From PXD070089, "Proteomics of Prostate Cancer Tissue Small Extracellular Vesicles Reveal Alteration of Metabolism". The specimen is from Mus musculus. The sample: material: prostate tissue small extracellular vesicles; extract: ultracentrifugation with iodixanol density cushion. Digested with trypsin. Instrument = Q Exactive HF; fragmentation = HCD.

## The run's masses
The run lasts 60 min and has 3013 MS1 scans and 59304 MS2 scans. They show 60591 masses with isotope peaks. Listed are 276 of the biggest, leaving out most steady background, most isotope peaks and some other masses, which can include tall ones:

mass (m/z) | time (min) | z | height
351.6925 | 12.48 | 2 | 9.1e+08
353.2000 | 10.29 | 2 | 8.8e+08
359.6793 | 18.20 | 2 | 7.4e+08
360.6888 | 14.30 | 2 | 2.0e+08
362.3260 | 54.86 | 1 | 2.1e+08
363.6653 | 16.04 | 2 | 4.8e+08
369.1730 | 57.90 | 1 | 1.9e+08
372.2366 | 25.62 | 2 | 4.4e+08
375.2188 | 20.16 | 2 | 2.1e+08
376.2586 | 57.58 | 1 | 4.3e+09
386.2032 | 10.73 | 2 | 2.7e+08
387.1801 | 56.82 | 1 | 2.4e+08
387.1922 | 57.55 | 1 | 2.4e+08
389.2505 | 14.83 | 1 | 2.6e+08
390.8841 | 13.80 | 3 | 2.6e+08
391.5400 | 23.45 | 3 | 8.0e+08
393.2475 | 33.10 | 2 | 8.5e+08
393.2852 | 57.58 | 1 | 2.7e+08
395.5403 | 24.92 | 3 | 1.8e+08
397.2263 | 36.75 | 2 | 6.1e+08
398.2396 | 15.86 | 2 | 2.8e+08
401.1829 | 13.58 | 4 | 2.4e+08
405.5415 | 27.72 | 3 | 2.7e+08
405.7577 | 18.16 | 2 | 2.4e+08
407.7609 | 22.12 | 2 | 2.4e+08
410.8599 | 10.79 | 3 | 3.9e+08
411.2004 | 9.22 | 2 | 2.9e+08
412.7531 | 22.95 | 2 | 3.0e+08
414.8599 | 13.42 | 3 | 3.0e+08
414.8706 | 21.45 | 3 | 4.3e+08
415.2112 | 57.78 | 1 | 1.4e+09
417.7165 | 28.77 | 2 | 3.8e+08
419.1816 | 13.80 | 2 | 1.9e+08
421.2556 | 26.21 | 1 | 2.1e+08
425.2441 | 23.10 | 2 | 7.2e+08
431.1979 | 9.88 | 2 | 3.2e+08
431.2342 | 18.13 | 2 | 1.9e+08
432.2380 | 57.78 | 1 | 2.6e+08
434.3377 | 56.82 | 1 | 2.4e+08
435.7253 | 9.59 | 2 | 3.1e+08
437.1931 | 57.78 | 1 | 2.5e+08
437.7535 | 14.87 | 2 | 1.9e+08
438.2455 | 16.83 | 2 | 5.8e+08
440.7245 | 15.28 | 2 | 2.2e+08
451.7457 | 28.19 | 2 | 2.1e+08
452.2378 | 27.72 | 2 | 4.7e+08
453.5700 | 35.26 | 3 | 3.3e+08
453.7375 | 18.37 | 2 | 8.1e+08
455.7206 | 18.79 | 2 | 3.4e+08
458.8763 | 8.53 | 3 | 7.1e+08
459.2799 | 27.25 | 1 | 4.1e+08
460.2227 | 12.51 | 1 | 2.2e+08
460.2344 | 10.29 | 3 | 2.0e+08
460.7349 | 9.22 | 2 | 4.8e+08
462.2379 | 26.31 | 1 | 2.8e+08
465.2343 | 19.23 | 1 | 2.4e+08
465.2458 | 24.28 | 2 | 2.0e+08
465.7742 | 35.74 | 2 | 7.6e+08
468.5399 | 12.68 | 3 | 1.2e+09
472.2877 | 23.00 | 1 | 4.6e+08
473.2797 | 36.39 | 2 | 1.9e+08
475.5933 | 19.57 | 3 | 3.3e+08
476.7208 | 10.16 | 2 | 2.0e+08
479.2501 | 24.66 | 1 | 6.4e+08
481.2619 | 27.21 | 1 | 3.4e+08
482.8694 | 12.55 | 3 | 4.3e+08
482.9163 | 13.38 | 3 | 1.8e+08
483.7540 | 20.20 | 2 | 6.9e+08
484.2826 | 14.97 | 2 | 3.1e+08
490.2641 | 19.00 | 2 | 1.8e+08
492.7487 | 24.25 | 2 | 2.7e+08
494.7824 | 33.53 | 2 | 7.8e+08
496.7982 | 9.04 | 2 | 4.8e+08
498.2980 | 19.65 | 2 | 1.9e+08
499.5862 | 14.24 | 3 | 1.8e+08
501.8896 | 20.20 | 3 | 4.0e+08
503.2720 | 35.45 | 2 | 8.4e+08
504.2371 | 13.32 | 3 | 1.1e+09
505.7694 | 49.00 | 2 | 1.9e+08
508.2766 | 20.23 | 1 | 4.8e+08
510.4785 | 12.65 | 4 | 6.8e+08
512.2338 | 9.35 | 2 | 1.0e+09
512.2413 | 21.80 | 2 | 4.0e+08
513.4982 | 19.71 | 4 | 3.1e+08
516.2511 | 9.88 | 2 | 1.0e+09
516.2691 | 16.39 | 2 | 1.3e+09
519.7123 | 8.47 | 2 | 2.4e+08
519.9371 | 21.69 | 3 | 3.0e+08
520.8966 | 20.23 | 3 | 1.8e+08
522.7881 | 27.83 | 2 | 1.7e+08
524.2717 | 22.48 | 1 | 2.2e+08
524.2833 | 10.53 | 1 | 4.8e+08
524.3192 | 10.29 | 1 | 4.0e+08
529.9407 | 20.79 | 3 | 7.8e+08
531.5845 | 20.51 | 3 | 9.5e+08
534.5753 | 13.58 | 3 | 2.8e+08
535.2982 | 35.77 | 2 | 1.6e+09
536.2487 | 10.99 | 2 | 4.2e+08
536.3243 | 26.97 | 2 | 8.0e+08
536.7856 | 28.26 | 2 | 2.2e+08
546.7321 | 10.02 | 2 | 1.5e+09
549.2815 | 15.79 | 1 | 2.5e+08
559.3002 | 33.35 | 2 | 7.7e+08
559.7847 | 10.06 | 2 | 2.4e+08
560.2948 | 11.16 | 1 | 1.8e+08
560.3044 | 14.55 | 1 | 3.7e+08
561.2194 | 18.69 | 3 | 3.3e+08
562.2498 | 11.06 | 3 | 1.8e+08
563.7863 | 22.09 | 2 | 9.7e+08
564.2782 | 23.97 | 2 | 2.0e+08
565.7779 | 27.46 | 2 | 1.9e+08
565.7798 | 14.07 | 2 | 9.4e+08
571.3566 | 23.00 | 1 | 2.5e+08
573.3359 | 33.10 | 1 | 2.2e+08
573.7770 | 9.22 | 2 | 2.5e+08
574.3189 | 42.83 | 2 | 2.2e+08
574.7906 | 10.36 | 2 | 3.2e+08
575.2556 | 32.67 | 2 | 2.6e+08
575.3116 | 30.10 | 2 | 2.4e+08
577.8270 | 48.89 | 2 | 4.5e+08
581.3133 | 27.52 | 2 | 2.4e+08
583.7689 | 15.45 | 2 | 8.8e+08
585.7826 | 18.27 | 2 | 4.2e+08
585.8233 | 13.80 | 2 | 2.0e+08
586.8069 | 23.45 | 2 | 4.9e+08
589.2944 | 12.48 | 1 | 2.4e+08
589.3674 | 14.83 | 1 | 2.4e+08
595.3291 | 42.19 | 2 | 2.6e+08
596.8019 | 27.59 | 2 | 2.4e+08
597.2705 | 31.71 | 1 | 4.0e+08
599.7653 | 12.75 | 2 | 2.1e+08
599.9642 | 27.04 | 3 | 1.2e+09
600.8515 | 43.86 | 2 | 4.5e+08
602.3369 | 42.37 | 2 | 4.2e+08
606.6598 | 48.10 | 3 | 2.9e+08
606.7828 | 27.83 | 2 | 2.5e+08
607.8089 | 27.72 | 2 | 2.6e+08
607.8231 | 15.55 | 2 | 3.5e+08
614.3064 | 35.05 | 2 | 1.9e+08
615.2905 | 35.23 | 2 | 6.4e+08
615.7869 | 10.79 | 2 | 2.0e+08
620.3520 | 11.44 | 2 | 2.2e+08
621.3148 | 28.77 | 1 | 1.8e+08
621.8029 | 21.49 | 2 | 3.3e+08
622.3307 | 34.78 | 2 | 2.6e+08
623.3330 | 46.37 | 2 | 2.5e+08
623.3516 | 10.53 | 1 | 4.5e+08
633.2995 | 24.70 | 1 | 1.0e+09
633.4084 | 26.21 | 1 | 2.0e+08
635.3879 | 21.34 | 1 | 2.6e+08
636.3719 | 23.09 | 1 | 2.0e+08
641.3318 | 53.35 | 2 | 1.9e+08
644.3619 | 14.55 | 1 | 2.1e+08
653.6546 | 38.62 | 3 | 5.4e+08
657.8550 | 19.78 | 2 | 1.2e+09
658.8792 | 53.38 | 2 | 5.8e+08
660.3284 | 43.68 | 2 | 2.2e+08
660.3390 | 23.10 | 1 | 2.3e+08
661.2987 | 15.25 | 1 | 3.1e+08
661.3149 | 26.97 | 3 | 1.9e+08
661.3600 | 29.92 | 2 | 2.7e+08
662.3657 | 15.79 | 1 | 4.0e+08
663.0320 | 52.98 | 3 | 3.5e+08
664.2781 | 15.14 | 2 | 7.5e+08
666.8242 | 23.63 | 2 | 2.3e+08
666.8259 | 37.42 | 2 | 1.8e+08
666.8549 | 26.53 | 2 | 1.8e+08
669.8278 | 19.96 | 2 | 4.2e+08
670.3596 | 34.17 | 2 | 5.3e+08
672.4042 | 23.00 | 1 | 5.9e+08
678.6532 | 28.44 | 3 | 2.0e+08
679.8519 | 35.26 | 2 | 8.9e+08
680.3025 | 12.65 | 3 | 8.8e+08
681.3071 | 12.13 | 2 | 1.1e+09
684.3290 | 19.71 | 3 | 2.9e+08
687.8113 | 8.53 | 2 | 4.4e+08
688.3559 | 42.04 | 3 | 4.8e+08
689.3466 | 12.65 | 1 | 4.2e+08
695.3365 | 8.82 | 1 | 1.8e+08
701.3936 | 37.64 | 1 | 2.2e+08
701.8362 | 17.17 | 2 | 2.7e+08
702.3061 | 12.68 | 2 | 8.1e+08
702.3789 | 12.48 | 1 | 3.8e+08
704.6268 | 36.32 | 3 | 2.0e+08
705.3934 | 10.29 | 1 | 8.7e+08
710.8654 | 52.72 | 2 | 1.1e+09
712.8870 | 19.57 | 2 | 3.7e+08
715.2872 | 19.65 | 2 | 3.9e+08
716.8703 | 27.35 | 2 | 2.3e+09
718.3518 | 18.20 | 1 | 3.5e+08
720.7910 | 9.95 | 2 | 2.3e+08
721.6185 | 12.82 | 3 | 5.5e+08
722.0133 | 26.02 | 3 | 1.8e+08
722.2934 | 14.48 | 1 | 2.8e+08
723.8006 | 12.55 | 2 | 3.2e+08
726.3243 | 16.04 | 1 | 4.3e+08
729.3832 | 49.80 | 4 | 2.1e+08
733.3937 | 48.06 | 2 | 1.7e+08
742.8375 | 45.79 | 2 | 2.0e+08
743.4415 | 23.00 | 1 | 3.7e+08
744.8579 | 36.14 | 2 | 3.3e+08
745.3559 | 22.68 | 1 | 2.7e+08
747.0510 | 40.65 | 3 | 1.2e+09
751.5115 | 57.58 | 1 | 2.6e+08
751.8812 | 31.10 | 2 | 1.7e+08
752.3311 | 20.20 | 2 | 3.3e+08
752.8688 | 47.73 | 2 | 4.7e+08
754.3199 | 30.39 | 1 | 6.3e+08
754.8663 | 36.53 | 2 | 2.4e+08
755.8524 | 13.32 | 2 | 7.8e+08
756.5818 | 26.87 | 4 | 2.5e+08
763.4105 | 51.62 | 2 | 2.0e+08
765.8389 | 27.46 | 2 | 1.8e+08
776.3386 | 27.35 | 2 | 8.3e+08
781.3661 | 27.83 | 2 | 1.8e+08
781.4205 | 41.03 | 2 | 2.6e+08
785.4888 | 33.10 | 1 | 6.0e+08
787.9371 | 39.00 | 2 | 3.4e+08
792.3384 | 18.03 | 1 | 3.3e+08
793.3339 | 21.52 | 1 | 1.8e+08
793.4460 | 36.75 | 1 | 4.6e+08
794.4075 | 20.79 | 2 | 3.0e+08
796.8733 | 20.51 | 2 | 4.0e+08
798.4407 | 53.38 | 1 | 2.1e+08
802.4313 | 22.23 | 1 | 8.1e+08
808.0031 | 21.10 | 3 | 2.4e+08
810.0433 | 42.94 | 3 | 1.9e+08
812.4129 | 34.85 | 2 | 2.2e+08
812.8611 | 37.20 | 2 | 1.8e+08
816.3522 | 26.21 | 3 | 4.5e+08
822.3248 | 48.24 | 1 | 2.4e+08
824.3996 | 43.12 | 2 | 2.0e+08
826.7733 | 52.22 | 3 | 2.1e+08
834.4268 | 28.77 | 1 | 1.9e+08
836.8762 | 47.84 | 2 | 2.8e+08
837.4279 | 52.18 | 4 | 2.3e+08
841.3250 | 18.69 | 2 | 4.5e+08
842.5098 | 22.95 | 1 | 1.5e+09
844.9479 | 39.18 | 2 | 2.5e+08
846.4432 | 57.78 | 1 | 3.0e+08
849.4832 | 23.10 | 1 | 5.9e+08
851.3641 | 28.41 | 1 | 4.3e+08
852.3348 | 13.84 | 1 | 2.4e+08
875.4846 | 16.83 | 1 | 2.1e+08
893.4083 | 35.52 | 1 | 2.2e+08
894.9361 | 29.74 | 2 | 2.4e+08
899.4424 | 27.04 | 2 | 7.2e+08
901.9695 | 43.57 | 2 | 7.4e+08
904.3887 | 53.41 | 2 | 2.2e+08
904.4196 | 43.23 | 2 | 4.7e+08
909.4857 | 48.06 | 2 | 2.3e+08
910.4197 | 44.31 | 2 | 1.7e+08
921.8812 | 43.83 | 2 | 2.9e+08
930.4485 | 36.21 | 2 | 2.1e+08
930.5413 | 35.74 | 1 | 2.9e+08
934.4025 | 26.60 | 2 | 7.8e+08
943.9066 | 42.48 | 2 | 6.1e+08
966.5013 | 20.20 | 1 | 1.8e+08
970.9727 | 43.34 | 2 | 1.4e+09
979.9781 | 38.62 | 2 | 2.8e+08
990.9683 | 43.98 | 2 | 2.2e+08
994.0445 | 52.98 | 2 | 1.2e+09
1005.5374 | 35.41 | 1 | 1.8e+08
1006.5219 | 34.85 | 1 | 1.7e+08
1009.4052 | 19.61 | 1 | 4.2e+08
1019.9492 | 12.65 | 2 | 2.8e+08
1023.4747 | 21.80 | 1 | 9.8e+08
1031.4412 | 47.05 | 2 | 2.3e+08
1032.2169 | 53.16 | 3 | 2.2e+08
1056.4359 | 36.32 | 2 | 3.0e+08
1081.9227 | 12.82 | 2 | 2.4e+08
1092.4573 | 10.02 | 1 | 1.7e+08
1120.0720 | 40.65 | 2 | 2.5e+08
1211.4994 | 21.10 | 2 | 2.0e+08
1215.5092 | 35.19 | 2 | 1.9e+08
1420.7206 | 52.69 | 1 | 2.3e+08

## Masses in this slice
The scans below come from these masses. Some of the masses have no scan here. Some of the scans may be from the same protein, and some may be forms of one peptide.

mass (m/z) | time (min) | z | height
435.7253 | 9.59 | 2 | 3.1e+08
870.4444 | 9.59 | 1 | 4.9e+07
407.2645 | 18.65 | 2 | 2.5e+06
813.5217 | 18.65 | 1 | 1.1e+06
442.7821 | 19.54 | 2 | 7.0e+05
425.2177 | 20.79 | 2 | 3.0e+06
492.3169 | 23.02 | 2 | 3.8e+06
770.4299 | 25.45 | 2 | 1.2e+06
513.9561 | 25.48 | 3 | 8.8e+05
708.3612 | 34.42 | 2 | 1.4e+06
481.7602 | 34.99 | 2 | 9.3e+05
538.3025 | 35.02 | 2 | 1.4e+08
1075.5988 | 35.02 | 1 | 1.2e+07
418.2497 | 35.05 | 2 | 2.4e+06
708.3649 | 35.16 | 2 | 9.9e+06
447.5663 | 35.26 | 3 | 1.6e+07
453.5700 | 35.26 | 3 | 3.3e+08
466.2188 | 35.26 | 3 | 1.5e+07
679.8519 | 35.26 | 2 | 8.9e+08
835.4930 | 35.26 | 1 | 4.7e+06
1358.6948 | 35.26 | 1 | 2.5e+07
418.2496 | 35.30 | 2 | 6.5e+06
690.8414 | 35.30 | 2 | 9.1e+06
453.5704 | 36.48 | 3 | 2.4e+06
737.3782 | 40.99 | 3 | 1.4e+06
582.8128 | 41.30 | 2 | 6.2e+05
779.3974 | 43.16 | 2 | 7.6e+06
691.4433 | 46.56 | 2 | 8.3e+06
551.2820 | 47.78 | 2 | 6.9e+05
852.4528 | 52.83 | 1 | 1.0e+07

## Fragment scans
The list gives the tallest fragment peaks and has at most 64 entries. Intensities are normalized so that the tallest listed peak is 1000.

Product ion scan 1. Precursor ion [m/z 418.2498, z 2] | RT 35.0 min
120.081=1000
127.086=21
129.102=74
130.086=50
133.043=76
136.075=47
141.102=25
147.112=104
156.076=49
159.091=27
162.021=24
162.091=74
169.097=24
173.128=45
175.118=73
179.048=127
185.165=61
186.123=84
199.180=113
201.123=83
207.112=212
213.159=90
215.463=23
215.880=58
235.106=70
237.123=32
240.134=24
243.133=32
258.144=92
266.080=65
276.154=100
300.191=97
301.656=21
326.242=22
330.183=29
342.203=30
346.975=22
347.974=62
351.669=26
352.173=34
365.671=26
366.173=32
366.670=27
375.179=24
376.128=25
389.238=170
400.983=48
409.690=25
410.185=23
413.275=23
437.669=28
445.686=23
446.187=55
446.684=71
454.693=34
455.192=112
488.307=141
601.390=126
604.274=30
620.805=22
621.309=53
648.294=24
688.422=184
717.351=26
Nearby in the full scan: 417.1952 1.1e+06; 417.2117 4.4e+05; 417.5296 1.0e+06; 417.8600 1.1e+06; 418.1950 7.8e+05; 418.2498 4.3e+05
Fragment annotation: 120.081 = imm(F); 129.102 = y1-H2O; 130.086 = y1-NH3; 147.112 = y1; 173.128 = SI-CO internal; 185.165 = IV-CO internal; 201.123 = SI internal; 207.112 = a2; 213.159 = IV internal; 235.106 = b2; 243.133 = LE internal; 258.144 = y2-H2O; 276.154 = y2; 300.191 = SIV internal; 326.242 = IVL internal; 330.183 = b3-H2O; 342.203 = VLE internal; 389.238 = y3; 413.275 = SIVL internal; 488.307 = y4; 601.390 = y5; 688.422 = y6
ID: FSIVLEK
Chance of being right: 99%
From: Mucin-2 (Fcgbpl1, E9PVG8)

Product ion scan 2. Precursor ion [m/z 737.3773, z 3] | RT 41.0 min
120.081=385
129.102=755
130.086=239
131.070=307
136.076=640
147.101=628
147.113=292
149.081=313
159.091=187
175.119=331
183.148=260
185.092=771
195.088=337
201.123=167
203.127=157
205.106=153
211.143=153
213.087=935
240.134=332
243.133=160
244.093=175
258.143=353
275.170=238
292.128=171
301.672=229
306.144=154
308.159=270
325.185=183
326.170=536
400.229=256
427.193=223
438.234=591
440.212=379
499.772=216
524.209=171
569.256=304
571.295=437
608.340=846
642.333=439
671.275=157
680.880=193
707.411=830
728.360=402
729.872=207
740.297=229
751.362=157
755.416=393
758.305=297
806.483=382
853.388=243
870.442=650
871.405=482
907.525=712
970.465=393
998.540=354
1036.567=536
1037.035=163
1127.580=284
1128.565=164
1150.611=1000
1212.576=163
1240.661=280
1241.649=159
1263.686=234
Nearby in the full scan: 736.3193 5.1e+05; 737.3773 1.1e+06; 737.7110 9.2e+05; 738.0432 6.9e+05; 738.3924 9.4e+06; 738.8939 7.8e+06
Fragment annotation: 120.081 = imm(F); 175.119 = y1; 195.088 = b2; 306.144 = AFS internal; 400.229 = y3; 427.193 = b8-H2O++; 499.772 = y9++; 524.209 = b5; 571.295 = y5; 642.333 = y6; 671.275 = b6; 728.360 = b13++; 740.297 = b7-H2O; 755.416 = y7; 758.305 = b7; 853.388 = b8-H2O; 870.442 = y8; 871.405 = b8; 970.465 = b9; 998.540 = y9; 1037.035 = y19++; 1127.580 = y10; 1212.576 = b11; 1240.661 = y11
ID: HGEEAFSIVLEKDLAGNPQR
Chance of being right: 99%
From: Mucin-2 (Fcgbpl1, E9PVG8)

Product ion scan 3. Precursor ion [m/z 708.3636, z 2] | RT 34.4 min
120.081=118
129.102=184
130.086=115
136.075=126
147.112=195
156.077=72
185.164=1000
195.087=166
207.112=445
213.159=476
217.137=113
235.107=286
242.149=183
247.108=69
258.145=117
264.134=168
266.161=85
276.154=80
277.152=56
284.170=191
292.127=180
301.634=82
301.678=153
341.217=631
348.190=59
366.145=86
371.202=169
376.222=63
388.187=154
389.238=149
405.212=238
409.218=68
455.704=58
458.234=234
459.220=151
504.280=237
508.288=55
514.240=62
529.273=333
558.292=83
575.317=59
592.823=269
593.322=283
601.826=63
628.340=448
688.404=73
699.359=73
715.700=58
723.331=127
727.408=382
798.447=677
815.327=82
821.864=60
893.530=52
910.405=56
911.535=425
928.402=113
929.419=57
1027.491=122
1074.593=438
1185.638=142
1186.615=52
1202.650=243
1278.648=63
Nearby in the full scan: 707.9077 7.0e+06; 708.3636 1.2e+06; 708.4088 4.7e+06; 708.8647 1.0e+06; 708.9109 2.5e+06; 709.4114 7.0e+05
Fragment annotation: 120.081 = imm(F); 129.102 = y1-H2O; 130.086 = y1-NH3; 147.112 = y1; 195.087 = b2; 258.145 = y2-H2O; 276.154 = y2; 389.238 = y3; 455.704 = b8-H2O++; 514.240 = b9++; 699.359 = precursor-H2O++; 815.327 = b7; 910.405 = b8-H2O; 928.402 = b8; 1027.491 = b9; 1074.593 = y9-H2O; 1278.648 = y11
ID: HGEE[Carbamidomethyl]AFSIVLEK
Chance of being right: 20%
Alternatives: HGE[Carbamidomethyl]EAFSIVLEK [20%]; something unlisted [60%]
From: Mucin-2 (Fcgbpl1, E9PVG8), if the peptide is right

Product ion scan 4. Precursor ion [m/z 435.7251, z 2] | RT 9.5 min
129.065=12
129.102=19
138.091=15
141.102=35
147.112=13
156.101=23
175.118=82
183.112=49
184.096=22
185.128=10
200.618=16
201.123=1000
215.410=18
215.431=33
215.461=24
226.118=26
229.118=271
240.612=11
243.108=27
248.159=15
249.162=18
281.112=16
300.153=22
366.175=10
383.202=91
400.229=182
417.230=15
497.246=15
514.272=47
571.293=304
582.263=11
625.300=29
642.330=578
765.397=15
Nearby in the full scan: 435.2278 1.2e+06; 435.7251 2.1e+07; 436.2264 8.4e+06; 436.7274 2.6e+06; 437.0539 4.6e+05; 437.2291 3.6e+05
Relative to scan 2, this peptide measures about 1339.67 Da lighter. Shared peaks include scan 2's y1, y3, y5 and y6.
Fragment annotation: 129.065 = AG internal; 175.118 = y1; 185.128 = LA internal; 201.123 = a2; 226.118 = PQ internal; 229.118 = b2; 243.108 = AGN internal; 300.153 = b3; 383.202 = y3-NH3; 400.229 = y3; 497.246 = y4-NH3; 514.272 = y4; 571.293 = y5; 625.300 = y6-NH3; 642.330 = y6
ID: DLAGNPQR
Chance of being right: 99%
From: Mucin-2 (Fcgbpl1, E9PVG8)

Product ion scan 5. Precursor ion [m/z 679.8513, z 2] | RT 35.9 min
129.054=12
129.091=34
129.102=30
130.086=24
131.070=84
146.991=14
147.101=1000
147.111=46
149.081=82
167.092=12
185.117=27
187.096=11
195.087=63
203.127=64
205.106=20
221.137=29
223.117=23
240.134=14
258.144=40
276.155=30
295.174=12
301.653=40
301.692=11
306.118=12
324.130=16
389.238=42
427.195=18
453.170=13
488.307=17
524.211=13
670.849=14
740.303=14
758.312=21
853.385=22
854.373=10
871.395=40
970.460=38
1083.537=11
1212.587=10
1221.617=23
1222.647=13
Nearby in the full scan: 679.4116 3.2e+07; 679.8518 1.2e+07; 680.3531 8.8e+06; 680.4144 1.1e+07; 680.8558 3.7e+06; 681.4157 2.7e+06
Relative to scan 1, the neutral mass is about 523.20 Da heavier. Shared peaks include scan 1's y1, y2, y3 and y4. Shifted by that mass: that scan's b2 to 758.312 (b7 here).
Fragment annotation: 129.102 = y1-H2O; 130.086 = y1-NH3; 147.111 = y1; 167.092 = a2; 195.087 = b2; 258.144 = y2-H2O; 276.155 = y2; 306.118 = b3-H2O; 324.130 = b3; 389.238 = y3; 427.195 = b8-H2O++; 453.170 = b4; 488.307 = y4; 524.211 = b5; 670.849 = precursor-H2O++; 740.303 = b7-H2O; 758.312 = b7; 853.385 = b8-H2O; 871.395 = b8; 970.460 = b9; 1083.537 = b10; 1212.587 = b11; 1221.617 = y11
ID: HGEEAFSIVLEK
Chance of being right: 99%
From: Mucin-2 (Fcgbpl1, E9PVG8)

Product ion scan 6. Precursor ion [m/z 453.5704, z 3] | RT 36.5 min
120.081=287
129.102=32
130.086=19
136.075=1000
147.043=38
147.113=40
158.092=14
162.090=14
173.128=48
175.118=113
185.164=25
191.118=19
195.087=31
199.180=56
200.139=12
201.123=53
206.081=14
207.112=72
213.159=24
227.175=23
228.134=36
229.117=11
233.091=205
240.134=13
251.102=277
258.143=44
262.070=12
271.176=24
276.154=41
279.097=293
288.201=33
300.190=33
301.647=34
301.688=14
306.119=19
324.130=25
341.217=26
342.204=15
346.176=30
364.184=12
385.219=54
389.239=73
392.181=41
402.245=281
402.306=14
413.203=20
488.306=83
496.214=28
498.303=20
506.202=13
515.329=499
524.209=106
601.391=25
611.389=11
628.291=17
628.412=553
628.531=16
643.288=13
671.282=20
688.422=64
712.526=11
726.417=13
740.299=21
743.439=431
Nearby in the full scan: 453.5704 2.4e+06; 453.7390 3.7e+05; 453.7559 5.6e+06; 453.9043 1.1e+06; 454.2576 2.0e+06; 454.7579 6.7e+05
The same neutral mass as scan 5, in a different charge state. The peaks in common include that scan's b2, b3, b5, y1, y2, y3 and y4.
Fragment annotation: 120.081 = imm(F); 129.102 = y1-H2O; 130.086 = y1-NH3; 147.113 = y1; 195.087 = b2; 258.143 = y2-H2O; 276.154 = y2; 306.119 = b3-H2O; 324.130 = b3; 389.239 = y3; 488.306 = y4; 496.214 = a5; 506.202 = b5-H2O; 524.209 = b5; 601.391 = y5; 671.282 = b6; 688.422 = y6; 740.299 = b7-H2O
ID: HGEEAFSIVLEK
Chance of being right: 99%
From: Mucin-2 (Fcgbpl1, E9PVG8)

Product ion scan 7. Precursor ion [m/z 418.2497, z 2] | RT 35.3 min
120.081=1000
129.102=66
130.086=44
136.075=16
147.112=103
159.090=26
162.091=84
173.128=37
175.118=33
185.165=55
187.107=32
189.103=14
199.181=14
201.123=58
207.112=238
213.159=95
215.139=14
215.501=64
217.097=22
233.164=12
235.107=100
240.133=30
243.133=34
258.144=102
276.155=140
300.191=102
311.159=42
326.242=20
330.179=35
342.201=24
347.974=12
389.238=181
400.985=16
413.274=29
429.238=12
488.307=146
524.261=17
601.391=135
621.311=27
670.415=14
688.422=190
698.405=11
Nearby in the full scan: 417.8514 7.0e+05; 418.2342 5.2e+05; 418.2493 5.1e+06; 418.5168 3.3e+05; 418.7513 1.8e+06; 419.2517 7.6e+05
The same precursor as scan 1 and at about the same time. Recurring here: scan 1's b2, y1, y2, y3, y4, y5 and y6.
Fragment annotation: 120.081 = imm(F); 129.102 = y1-H2O; 130.086 = y1-NH3; 147.112 = y1; 173.128 = SI-CO internal; 185.165 = IV-CO internal; 201.123 = SI internal; 207.112 = a2; 213.159 = IV internal; 215.139 = LE-CO internal; 217.097 = b2-H2O; 235.107 = b2; 243.133 = LE internal; 258.144 = y2-H2O; 276.155 = y2; 300.191 = SIV internal; 326.242 = IVL internal; 330.179 = b3-H2O; 342.201 = VLE internal; 389.238 = y3; 413.274 = SIVL internal; 488.307 = y4; 601.391 = y5; 670.415 = y6-H2O; 688.422 = y6
ID: FSIVLEK
Chance of being right: 99%
From: Mucin-2 (Fcgbpl1, E9PVG8)

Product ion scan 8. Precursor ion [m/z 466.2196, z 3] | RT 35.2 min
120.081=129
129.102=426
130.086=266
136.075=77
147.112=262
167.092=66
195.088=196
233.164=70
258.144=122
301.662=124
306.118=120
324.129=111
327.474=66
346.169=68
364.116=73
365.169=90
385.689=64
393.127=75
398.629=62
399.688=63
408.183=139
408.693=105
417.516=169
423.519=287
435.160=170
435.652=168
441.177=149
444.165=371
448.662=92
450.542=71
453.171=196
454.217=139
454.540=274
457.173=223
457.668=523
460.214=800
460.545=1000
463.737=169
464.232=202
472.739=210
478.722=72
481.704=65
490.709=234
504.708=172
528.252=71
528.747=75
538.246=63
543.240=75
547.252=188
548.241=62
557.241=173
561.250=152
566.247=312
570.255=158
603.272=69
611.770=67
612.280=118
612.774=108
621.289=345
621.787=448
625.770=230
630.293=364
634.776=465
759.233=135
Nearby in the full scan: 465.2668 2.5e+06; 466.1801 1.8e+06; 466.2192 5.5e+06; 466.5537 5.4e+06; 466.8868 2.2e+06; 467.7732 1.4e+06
Fragment annotation: -
ID: no confident match

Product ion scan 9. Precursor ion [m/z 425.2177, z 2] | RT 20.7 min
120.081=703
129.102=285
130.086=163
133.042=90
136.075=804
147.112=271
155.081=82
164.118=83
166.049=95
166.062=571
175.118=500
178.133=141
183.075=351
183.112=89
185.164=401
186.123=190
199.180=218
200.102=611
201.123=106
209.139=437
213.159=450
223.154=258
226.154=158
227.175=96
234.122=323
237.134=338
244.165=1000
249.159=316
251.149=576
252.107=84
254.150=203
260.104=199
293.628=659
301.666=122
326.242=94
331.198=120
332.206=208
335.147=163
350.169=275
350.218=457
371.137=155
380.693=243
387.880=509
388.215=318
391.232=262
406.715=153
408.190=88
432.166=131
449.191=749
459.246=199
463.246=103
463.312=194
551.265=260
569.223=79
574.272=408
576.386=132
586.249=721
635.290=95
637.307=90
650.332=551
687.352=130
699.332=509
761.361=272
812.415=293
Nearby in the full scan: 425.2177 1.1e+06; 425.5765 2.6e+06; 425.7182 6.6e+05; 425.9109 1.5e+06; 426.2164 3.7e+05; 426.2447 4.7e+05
Fragment annotation: 120.081 = imm(F); 129.102 = y1-H2O; 130.086 = y1-NH3; 133.042 = imm(C(cam)); 147.112 = y1; 183.075 = b2-NH3; 200.102 = b2; 226.154 = y2-H2O; 244.165 = y2; 391.232 = y3; 551.265 = y4; 650.332 = y5; 761.361 = y6-NH3
ID: AQVC[Carbamidomethyl]FPK
Chance of being right: 99%
From: Mucin-2 (Fcgbpl1, E9PVG8)

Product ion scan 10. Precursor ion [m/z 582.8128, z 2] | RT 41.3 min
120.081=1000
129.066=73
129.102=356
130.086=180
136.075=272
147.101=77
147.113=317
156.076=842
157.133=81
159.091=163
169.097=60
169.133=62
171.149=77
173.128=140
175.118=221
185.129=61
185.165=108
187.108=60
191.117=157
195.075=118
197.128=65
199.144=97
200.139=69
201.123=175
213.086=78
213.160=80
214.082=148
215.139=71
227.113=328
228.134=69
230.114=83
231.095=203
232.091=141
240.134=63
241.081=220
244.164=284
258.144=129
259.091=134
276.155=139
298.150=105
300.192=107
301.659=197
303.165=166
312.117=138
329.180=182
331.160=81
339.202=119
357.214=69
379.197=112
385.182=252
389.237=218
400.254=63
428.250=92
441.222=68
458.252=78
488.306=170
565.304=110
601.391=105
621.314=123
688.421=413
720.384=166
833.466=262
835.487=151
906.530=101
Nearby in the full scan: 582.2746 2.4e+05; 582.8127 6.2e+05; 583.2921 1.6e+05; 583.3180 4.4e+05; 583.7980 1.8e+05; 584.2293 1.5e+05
Relative to scan 5, the neutral mass is about 194.08 Da lighter. Shared peaks include that scan's y1, y2, y3 and y4. Moved by the same mass: scan 5's b4 to 259.091 (b2 here).
Fragment annotation: 120.081 = imm(F); 129.102 = y1-H2O; 130.086 = y1-NH3; 147.113 = y1; 231.095 = a2; 241.081 = b2-H2O; 258.144 = y2-H2O; 259.091 = b2; 276.155 = y2; 300.192 = SIV internal; 312.117 = b3-H2O; 389.237 = y3; 488.306 = y4; 601.391 = y5; 688.421 = y6; 835.487 = y7; 906.530 = y8
ID: EEAFSIVLEK
Chance of being right: 99%
From: Mucin-2 (Fcgbpl1, E9PVG8)

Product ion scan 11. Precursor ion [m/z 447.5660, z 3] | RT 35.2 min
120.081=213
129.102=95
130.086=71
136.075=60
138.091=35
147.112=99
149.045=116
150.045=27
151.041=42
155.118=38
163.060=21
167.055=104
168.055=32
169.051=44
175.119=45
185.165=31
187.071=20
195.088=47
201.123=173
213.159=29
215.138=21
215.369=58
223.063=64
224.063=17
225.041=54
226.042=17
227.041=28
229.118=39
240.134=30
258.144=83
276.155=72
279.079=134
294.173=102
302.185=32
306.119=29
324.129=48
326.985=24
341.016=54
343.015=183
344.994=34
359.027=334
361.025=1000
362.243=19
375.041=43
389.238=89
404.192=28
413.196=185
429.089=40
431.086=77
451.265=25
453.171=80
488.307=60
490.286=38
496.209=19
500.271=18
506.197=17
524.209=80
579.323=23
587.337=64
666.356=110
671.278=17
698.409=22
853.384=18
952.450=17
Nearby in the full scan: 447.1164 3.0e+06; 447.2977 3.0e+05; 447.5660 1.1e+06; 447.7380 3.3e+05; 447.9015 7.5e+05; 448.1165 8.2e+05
Relative to scan 5, this peptide measures about 18.01 Da lighter. Recurring here: that scan's b2, b3, b4, b5, y1, y2, y3 and y4. Moved by the same mass: scan 5's b8 to 853.384, b9 to 952.450.
Fragment annotation: 120.081 = imm(F); 129.102 = y1-H2O; 130.086 = y1-NH3; 147.112 = y1; 195.088 = b2; 258.144 = y2-H2O; 276.155 = y2; 306.119 = b3-H2O; 324.129 = b3; 389.238 = y3; 453.171 = b4; 488.307 = y4; 506.197 = b5-H2O; 524.209 = b5; 671.278 = b6; 853.384 = b8; 952.450 = b9
ID: HGEEAFS[Dehydrated]IVLEK
Chance of being right: 85%
Alternatives: something unlisted [15%]
From: Mucin-2 (Fcgbpl1, E9PVG8)

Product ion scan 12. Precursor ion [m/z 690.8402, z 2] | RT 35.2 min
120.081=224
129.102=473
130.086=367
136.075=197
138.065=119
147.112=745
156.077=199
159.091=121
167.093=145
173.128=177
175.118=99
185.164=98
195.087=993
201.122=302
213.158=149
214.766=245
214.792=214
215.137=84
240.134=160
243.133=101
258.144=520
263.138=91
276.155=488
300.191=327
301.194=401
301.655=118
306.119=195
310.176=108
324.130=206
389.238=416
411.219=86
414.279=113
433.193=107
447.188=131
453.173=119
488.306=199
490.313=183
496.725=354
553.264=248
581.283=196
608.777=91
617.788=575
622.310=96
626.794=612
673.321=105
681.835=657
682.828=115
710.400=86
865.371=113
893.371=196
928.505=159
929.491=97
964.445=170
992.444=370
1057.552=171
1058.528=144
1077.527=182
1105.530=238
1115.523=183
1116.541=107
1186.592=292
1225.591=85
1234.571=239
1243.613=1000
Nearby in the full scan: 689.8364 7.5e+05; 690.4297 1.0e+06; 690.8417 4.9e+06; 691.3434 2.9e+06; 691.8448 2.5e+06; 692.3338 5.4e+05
Fragment annotation: -
ID: unidentified

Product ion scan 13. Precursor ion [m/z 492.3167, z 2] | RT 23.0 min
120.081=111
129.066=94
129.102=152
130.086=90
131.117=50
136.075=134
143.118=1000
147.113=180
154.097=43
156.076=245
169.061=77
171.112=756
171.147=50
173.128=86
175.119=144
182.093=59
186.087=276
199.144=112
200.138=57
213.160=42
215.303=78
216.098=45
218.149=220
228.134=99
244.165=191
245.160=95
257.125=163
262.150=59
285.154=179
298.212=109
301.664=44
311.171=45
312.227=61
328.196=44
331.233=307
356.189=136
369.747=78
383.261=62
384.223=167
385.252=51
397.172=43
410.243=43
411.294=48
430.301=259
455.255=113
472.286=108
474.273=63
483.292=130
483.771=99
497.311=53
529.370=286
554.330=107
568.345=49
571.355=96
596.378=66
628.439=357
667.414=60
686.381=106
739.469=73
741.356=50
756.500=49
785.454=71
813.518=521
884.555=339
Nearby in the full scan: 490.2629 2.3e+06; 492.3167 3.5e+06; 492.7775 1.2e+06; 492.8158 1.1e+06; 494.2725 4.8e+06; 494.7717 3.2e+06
Fragment annotation: 129.066 = AG internal; 129.102 = y1-H2O; 130.086 = y1-NH3; 143.118 = a2; 147.113 = y1; 171.112 = b2; 171.147 = VV-CO internal; 186.087 = GQ internal; 199.144 = VV internal; 200.138 = a3; 213.160 = VL internal; 218.149 = y2; 228.134 = b3; 257.125 = AGQ internal; 285.154 = GQV internal; 298.212 = VVV internal; 312.227 = VVL internal; 328.196 = a4; 331.233 = y3; 356.189 = b4; 384.223 = GQVV internal; 411.294 = VVVL internal; 430.301 = y4; 529.370 = y5; 554.330 = b6; 628.439 = y6; 739.469 = y7-NH3; 756.500 = y7; 813.518 = y8; 884.555 = y9
ID: VAGQVVVLAK
Chance of being right: 99%
From: Mucin-2 (Fcgbpl1, E9PVG8)

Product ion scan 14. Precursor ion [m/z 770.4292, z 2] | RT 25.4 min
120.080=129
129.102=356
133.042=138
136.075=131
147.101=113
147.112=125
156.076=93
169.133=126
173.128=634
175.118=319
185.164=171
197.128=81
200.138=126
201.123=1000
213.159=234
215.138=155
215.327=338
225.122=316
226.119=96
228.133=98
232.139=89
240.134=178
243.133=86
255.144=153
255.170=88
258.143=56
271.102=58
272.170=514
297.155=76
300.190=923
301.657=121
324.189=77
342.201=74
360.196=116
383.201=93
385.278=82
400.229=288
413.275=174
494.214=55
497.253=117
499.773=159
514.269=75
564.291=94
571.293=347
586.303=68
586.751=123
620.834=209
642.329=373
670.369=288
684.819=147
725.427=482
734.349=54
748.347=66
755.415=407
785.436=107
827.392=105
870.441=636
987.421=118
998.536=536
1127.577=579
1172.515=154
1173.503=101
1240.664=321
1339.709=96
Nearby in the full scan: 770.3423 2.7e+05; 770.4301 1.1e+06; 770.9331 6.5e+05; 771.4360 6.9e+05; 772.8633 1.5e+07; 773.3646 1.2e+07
Relative to scan 4, the neutral mass is about 669.41 Da heavier. Recurring here: scan 4's y1, y3, y4, y5 and y6.
Fragment annotation: 173.128 = a2; 175.118 = y1; 185.164 = IV-CO internal; 201.123 = b2; 213.159 = IV internal; 215.138 = LE-CO internal; 225.122 = LE-H2O internal; 226.119 = PQ internal; 240.134 = EK-H2O internal; 243.133 = LE internal; 258.143 = EK internal; 300.190 = b3; 324.189 = VLE-H2O internal; 342.201 = VLE internal; 383.201 = y3-NH3; 385.278 = a4; 400.229 = y3; 413.275 = b4; 499.773 = y9++; 514.269 = y4; 564.291 = y10++; 571.293 = y5; 620.834 = y11++; 642.329 = y6; 670.369 = y12++; 755.415 = y7; 785.436 = b7; 870.441 = y8; 998.536 = y9; 1127.577 = y10; 1240.664 = y11
ID: SIVLEKDLAGNPQR
Chance of being right: 98%
From: Mucin-2 (Fcgbpl1, E9PVG8)

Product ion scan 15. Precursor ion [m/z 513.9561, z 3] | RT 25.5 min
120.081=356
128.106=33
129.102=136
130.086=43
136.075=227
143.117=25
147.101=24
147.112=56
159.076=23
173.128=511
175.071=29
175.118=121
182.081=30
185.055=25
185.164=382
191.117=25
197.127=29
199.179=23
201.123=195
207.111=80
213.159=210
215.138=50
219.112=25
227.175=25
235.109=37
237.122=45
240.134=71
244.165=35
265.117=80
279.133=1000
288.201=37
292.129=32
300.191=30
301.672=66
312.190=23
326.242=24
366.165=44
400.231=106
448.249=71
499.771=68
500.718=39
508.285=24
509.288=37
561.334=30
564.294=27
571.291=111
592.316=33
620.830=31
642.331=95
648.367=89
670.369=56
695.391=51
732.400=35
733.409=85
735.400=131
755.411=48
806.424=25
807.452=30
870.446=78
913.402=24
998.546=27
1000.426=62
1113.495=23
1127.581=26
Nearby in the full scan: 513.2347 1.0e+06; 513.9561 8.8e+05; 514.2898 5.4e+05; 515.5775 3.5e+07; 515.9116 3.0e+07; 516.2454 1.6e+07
The same neutral mass as scan 14, in a different charge state and at about the same time. The peaks in common include that scan's y7, y8, y9, y9++, y10, y10++, y11++ and y12++.
Fragment annotation: 173.128 = a2; 175.118 = y1; 201.123 = b2; 300.191 = b3; 326.242 = IVL internal; 400.231 = y3; 499.771 = y9++; 508.285 = precursor-NH3+++; 564.294 = y10++; 571.291 = y5; 620.830 = y11++; 642.331 = y6; 670.369 = y12++; 755.411 = y7; 870.446 = y8; 998.546 = y9; 1127.581 = y10
ID: SIVLEKDLAGNPQR
Chance of being right: 99%
From: Mucin-2 (Fcgbpl1, E9PVG8)

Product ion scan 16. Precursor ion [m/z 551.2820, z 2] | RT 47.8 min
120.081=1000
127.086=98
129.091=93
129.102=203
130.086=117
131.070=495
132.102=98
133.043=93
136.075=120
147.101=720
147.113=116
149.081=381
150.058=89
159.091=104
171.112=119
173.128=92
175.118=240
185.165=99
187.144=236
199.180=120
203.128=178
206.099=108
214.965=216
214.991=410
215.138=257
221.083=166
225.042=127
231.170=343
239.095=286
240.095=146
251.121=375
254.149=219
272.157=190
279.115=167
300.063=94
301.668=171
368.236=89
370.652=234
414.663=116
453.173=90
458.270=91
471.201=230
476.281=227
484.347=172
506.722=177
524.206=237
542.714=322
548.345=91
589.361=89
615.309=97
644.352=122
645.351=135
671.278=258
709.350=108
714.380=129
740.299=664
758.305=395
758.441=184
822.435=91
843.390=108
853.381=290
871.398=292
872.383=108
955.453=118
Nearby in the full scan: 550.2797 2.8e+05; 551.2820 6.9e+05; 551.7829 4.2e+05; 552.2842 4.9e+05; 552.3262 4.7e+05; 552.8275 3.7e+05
Against scan 5, the neutral mass is about 257.14 Da lighter. The peaks in common include that scan's b4, b5, b7 and b8. Shifted by that mass: that scan's y3 to 132.102 (y1 here), y4 to 231.170 (y2 here).
Fragment annotation: 120.081 = imm(F); 132.102 = y1; 231.170 = y2; 370.652 = b7-H2O++; 453.173 = b4; 524.206 = b5; 671.278 = b6; 740.299 = b7-H2O; 758.305 = b7; 853.381 = b8-H2O; 871.398 = b8
ID: HGEEAFSIVL
Chance of being right: 99%
From: Mucin-2 (Fcgbpl1, E9PVG8)

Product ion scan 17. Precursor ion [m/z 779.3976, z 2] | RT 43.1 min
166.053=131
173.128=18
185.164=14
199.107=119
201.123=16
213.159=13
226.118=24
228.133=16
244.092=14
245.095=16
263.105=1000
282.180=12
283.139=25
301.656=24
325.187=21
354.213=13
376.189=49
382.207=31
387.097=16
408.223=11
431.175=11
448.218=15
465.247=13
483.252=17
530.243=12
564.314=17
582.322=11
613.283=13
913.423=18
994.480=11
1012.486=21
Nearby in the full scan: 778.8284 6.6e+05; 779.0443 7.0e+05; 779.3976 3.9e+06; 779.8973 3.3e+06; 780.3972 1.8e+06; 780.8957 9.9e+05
Fragment annotation: 166.053 = y1; 173.128 = VT-CO internal; 199.107 = y2-CH4SO; 201.123 = VT internal; 226.118 = PQ internal; 228.133 = QV internal; 245.095 = y2-H2O; 263.105 = y2; 282.180 = ALP internal; 283.139 = b3; 325.187 = PQV internal; 354.213 = a4; 376.189 = y3; 382.207 = b4; 431.175 = VDSE internal; 465.247 = b5-H2O; 483.252 = b5; 564.314 = b6-H2O; 582.322 = b6; 913.423 = b9; 994.480 = b10-H2O; 1012.486 = b10
ID: GPQVTVDSEVVALPM[Oxidation]
Chance of being right: 95%
From: Mucin-2 (Fcgbpl1, E9PVG8)

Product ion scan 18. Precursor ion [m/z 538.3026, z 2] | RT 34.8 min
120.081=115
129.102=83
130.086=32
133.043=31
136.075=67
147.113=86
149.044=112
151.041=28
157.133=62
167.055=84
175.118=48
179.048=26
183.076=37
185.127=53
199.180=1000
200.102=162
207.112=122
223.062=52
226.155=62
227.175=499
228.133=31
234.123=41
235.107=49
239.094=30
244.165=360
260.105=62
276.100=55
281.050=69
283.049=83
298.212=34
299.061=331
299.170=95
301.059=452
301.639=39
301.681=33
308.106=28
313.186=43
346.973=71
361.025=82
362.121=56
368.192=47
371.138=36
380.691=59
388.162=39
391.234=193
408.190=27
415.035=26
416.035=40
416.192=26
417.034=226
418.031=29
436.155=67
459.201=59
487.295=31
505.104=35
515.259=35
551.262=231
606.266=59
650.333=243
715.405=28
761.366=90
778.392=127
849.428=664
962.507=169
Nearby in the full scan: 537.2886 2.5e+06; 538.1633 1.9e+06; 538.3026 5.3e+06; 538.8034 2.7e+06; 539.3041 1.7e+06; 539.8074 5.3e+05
Against scan 9, this peptide measures about 226.17 Da heavier. Recurring here: scan 9's y1, y2, y3, y4 and y5.
Fragment annotation: 120.081 = imm(F); 129.102 = y1-H2O; 130.086 = y1-NH3; 133.043 = imm(C(cam)); 147.113 = y1; 157.133 = LA-CO internal; 185.127 = LA internal; 199.180 = a2; 200.102 = AQ internal; 226.155 = y2-H2O; 227.175 = b2; 228.133 = QV internal; 244.165 = y2; 260.105 = VC[Carbamidomethyl] internal; 298.212 = b3; 299.170 = AQV internal; 308.106 = C[Carbamidomethyl]F internal; 313.186 = LAQ internal; 388.162 = QVC[Carbamidomethyl] internal; 391.234 = y3; 459.201 = AQVC[Carbamidomethyl] internal; 551.262 = y4; 650.333 = y5; 761.366 = y6-NH3; 778.392 = y6; 849.428 = y7; 962.507 = y8
ID: ILAQVC[Carbamidomethyl]FPK
Chance of being right: 99%
From: Mucin-2 (Fcgbpl1, E9PVG8)

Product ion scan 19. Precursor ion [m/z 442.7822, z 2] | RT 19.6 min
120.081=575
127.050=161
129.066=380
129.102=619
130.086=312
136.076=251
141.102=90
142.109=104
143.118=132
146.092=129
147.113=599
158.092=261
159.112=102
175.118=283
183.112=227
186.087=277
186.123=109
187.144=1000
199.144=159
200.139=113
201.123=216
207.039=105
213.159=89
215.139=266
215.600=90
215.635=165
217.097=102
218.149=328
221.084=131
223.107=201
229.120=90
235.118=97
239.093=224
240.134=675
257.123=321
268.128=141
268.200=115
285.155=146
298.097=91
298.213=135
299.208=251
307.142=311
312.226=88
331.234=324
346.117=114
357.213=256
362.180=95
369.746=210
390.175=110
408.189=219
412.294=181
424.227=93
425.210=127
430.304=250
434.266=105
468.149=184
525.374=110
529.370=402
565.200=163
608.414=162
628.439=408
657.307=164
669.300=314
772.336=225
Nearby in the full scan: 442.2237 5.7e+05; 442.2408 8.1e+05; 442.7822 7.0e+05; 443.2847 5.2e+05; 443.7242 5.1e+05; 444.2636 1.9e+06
Relative to scan 13, this peptide measures about 99.07 Da lighter. Recurring here: scan 13's y1, y2, y3, y4, y5 and y6. Moved by the same mass: that scan's b3 to 129.066 (b2 here), b4 to 257.123 (b3 here).
Fragment annotation: 129.066 = b2; 129.102 = y1-H2O; 130.086 = y1-NH3; 147.113 = y1; 200.139 = y2-H2O; 201.123 = y2-NH3; 218.149 = y2; 257.123 = b3; 285.155 = GQV internal; 298.213 = VVV internal; 312.226 = VVL internal; 331.234 = y3; 412.294 = y4-H2O; 430.304 = y4; 434.266 = precursor-NH3++; 529.370 = y5; 628.439 = y6
ID: AGQVVVLAK
Chance of being right: 99%
From: Mucin-2 (Fcgbpl1, E9PVG8)

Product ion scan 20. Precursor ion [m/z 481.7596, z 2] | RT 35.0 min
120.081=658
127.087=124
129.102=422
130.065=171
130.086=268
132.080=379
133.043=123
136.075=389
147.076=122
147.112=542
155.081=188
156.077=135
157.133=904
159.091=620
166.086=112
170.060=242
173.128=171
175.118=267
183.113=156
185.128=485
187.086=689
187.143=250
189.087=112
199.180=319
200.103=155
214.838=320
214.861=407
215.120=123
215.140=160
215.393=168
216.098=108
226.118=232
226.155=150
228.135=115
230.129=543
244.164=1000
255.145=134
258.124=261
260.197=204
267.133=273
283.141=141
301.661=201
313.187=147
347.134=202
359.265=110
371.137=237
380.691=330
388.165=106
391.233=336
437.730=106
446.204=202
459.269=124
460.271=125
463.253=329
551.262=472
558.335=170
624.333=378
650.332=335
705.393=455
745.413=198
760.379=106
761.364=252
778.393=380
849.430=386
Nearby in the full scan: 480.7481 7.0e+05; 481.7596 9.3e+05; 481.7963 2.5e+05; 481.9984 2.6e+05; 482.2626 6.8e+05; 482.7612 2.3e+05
Relative to scan 9, this peptide measures about 113.08 Da heavier. Shared peaks include that scan's y1, y2, y3, y4 and y5. Shifted by that mass: scan 9's b2 to 313.187 (b3 here).
Fragment annotation: 120.081 = imm(F); 129.102 = y1-H2O; 130.086 = y1-NH3; 133.043 = imm(C(cam)); 147.112 = y1; 157.133 = a2; 185.128 = b2; 226.155 = y2-H2O; 244.164 = y2; 313.187 = b3; 388.165 = QVC[Carbamidomethyl] internal; 391.233 = y3; 551.262 = y4; 650.332 = y5; 761.364 = y6-NH3; 778.393 = y6; 849.430 = y7
ID: LAQVC[Carbamidomethyl]FPK
Chance of being right: 99%
From: Mucin-2 (Fcgbpl1, E9PVG8)

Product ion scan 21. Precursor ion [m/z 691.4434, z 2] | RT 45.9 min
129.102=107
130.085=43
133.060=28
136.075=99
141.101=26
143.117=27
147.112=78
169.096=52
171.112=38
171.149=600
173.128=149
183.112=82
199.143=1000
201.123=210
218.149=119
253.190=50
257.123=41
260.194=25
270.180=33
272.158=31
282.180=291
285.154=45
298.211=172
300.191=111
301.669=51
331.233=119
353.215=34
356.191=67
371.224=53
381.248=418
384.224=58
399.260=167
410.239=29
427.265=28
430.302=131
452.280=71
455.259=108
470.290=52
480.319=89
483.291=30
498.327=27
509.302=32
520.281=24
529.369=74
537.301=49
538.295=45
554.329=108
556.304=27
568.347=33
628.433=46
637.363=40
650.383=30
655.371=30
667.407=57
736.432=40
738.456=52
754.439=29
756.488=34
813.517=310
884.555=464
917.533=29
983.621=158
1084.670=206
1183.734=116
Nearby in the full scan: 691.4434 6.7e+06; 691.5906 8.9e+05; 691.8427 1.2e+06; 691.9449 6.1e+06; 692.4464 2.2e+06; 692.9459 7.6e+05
Against scan 13, this peptide measures about 398.25 Da heavier. The peaks in common include that scan's y1, y2, y3, y4, y5, y6, y8 and y9. Moved by the same mass: scan 13's b4 to 754.439 (b8 here).
Fragment annotation: 129.102 = y1-H2O; 130.085 = y1-NH3; 143.117 = VA-CO internal; 147.112 = y1; 171.112 = VA internal; 171.149 = a2; 199.143 = b2; 201.123 = y2-NH3; 218.149 = y2; 257.123 = AGQ internal; 272.158 = TVA internal; 282.180 = VVT-H2O internal; 285.154 = GQV internal; 298.211 = b3; 300.191 = VVT internal; 331.233 = y3; 356.191 = VAGQ internal; 381.248 = b4-H2O; 384.224 = GQVV internal; 399.260 = b4; 430.302 = y4; 480.319 = b5-H2O; 498.327 = b5; 529.369 = y5; 628.433 = y6; 736.432 = b8-H2O; 754.439 = b8; 813.517 = y8; 884.555 = y9; 983.621 = y10; 1084.670 = y11; 1183.734 = y12
ID: VVVTVAGQVVVLAK
Chance of being right: 99%
From: Mucin-2 (Fcgbpl1, E9PVG8)

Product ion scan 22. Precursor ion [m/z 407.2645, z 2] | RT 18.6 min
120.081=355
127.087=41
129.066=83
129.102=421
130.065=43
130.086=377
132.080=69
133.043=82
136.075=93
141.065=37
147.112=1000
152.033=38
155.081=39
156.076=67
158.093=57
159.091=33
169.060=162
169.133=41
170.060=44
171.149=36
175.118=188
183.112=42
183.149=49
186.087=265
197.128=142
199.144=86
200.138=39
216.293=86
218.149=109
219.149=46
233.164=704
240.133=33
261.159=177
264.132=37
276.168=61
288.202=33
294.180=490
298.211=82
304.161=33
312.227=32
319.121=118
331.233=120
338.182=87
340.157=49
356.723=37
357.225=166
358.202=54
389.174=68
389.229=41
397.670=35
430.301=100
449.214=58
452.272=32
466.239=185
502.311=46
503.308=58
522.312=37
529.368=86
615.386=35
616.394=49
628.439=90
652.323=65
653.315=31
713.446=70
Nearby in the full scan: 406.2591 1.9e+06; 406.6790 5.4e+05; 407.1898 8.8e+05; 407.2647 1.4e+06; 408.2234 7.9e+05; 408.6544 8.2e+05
Against scan 19, this peptide measures about 71.04 Da lighter. Shared peaks include scan 19's y1, y2, y3, y4, y5 and y6. Shifted by that mass: that scan's b3 to 186.087 (b2 here).
Fragment annotation: 129.102 = y1-H2O; 130.086 = y1-NH3; 147.112 = y1; 158.093 = a2; 169.060 = b2-NH3; 186.087 = b2; 200.138 = y2-H2O; 218.149 = y2; 298.211 = VVV internal; 312.227 = VVL internal; 331.233 = y3; 430.301 = y4; 529.368 = y5; 628.439 = y6
ID: GQVVVLAK
Chance of being right: 99%
From: Mucin-2 (Fcgbpl1, E9PVG8)

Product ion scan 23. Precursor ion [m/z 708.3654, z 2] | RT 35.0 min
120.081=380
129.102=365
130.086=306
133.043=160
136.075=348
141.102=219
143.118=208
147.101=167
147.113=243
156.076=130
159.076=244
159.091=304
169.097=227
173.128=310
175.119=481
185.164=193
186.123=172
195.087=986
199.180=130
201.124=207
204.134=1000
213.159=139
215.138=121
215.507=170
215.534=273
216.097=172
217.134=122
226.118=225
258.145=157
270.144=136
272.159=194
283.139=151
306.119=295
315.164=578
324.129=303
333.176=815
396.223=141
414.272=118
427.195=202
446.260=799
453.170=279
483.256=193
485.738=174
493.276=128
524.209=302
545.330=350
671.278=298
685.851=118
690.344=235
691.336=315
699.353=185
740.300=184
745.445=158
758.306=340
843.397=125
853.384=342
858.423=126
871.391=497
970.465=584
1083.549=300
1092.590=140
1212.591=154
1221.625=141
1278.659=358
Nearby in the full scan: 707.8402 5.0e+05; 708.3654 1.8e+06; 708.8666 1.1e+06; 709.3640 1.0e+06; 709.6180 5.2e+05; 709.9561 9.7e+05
Compared with scan 6, this peptide measures about 57.03 Da heavier. Shared peaks include scan 6's b2, b3, b5, b6 and y1. Shifted by that mass: that scan's y2 to 333.176, y3 to 446.260, y4 to 545.330, y6 to 745.445.
Fragment annotation: 120.081 = imm(F); 129.102 = y1-H2O; 130.086 = y1-NH3; 147.113 = y1; 173.128 = SI-CO internal; 185.164 = IV-CO internal; 195.087 = b2; 201.124 = SI internal; 213.159 = IV internal; 306.119 = b3-H2O; 315.164 = y2-H2O; 324.129 = b3; 333.176 = y2; 427.195 = b8-H2O++; 446.260 = y3; 453.170 = b4; 485.738 = b9++; 524.209 = b5; 545.330 = y4; 671.278 = b6; 699.353 = precursor-H2O++; 740.300 = b7-H2O; 745.445 = y6; 758.306 = b7; 843.397 = a8; 853.384 = b8-H2O; 871.391 = b8; 970.465 = b9; 1083.549 = b10; 1092.590 = y9; 1221.625 = y10; 1278.659 = y11
ID: HGEEAFSIVLE[Carbamidomethyl]K
Chance of being right: 70%
Alternatives: something unlisted [30%]
From: Mucin-2 (Fcgbpl1, E9PVG8), if the peptide is right

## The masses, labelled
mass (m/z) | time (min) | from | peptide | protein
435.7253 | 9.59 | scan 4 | DLAGNPQR | Fcgbpl1
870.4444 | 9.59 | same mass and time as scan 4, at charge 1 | DLAGNPQR | Fcgbpl1
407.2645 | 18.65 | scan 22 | GQVVVLAK | Fcgbpl1
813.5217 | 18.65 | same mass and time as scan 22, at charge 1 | GQVVVLAK | Fcgbpl1
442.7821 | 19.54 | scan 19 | AGQVVVLAK | Fcgbpl1
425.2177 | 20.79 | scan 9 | AQVC[Carbamidomethyl]FPK | Fcgbpl1
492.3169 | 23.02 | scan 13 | VAGQVVVLAK | Fcgbpl1
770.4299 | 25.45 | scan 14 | SIVLEKDLAGNPQR | Fcgbpl1
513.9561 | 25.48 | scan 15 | SIVLEKDLAGNPQR | Fcgbpl1
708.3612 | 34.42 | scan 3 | HGEE[Carbamidomethyl]AFSIVLEK (only a guess) | Fcgbpl1, if the peptide is right
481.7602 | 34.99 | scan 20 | LAQVC[Carbamidomethyl]FPK | Fcgbpl1
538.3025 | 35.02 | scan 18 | ILAQVC[Carbamidomethyl]FPK | Fcgbpl1
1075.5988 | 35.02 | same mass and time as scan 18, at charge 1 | ILAQVC[Carbamidomethyl]FPK | Fcgbpl1
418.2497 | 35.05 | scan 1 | FSIVLEK | Fcgbpl1
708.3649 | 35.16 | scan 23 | HGEEAFSIVLE[Carbamidomethyl]K (uncertain) | Fcgbpl1, if the peptide is right
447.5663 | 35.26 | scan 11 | HGEEAFS[Dehydrated]IVLEK | Fcgbpl1
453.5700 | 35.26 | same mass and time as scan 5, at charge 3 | HGEEAFSIVLEK | Fcgbpl1
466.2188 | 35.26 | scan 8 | unassigned | -
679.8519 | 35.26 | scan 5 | HGEEAFSIVLEK | Fcgbpl1
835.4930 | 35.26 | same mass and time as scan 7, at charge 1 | FSIVLEK | Fcgbpl1
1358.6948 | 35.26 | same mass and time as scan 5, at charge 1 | HGEEAFSIVLEK | Fcgbpl1
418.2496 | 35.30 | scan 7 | FSIVLEK | Fcgbpl1
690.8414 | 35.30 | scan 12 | unassigned | -
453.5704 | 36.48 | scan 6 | HGEEAFSIVLEK | Fcgbpl1
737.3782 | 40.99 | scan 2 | HGEEAFSIVLEKDLAGNPQR | Fcgbpl1
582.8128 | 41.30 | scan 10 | EEAFSIVLEK | Fcgbpl1
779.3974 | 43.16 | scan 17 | GPQVTVDSEVVALPM[Oxidation] | Fcgbpl1
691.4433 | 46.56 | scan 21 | VVVTVAGQVVVLAK | Fcgbpl1
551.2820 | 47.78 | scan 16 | HGEEAFSIVL | Fcgbpl1
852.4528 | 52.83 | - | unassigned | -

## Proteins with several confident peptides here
- Scans 1, 2, 4, 5, 6, 7, 9, 10, 11, 13, 14, 15, 16, 17, 18, 19, 20, 21 and 22: 15 peptides of Mucin-2 (Fcgbpl1, E9PVG8). These scans cover residues 2057-2114 of its 2581 residues. Scans 3 and 23 may belong here too.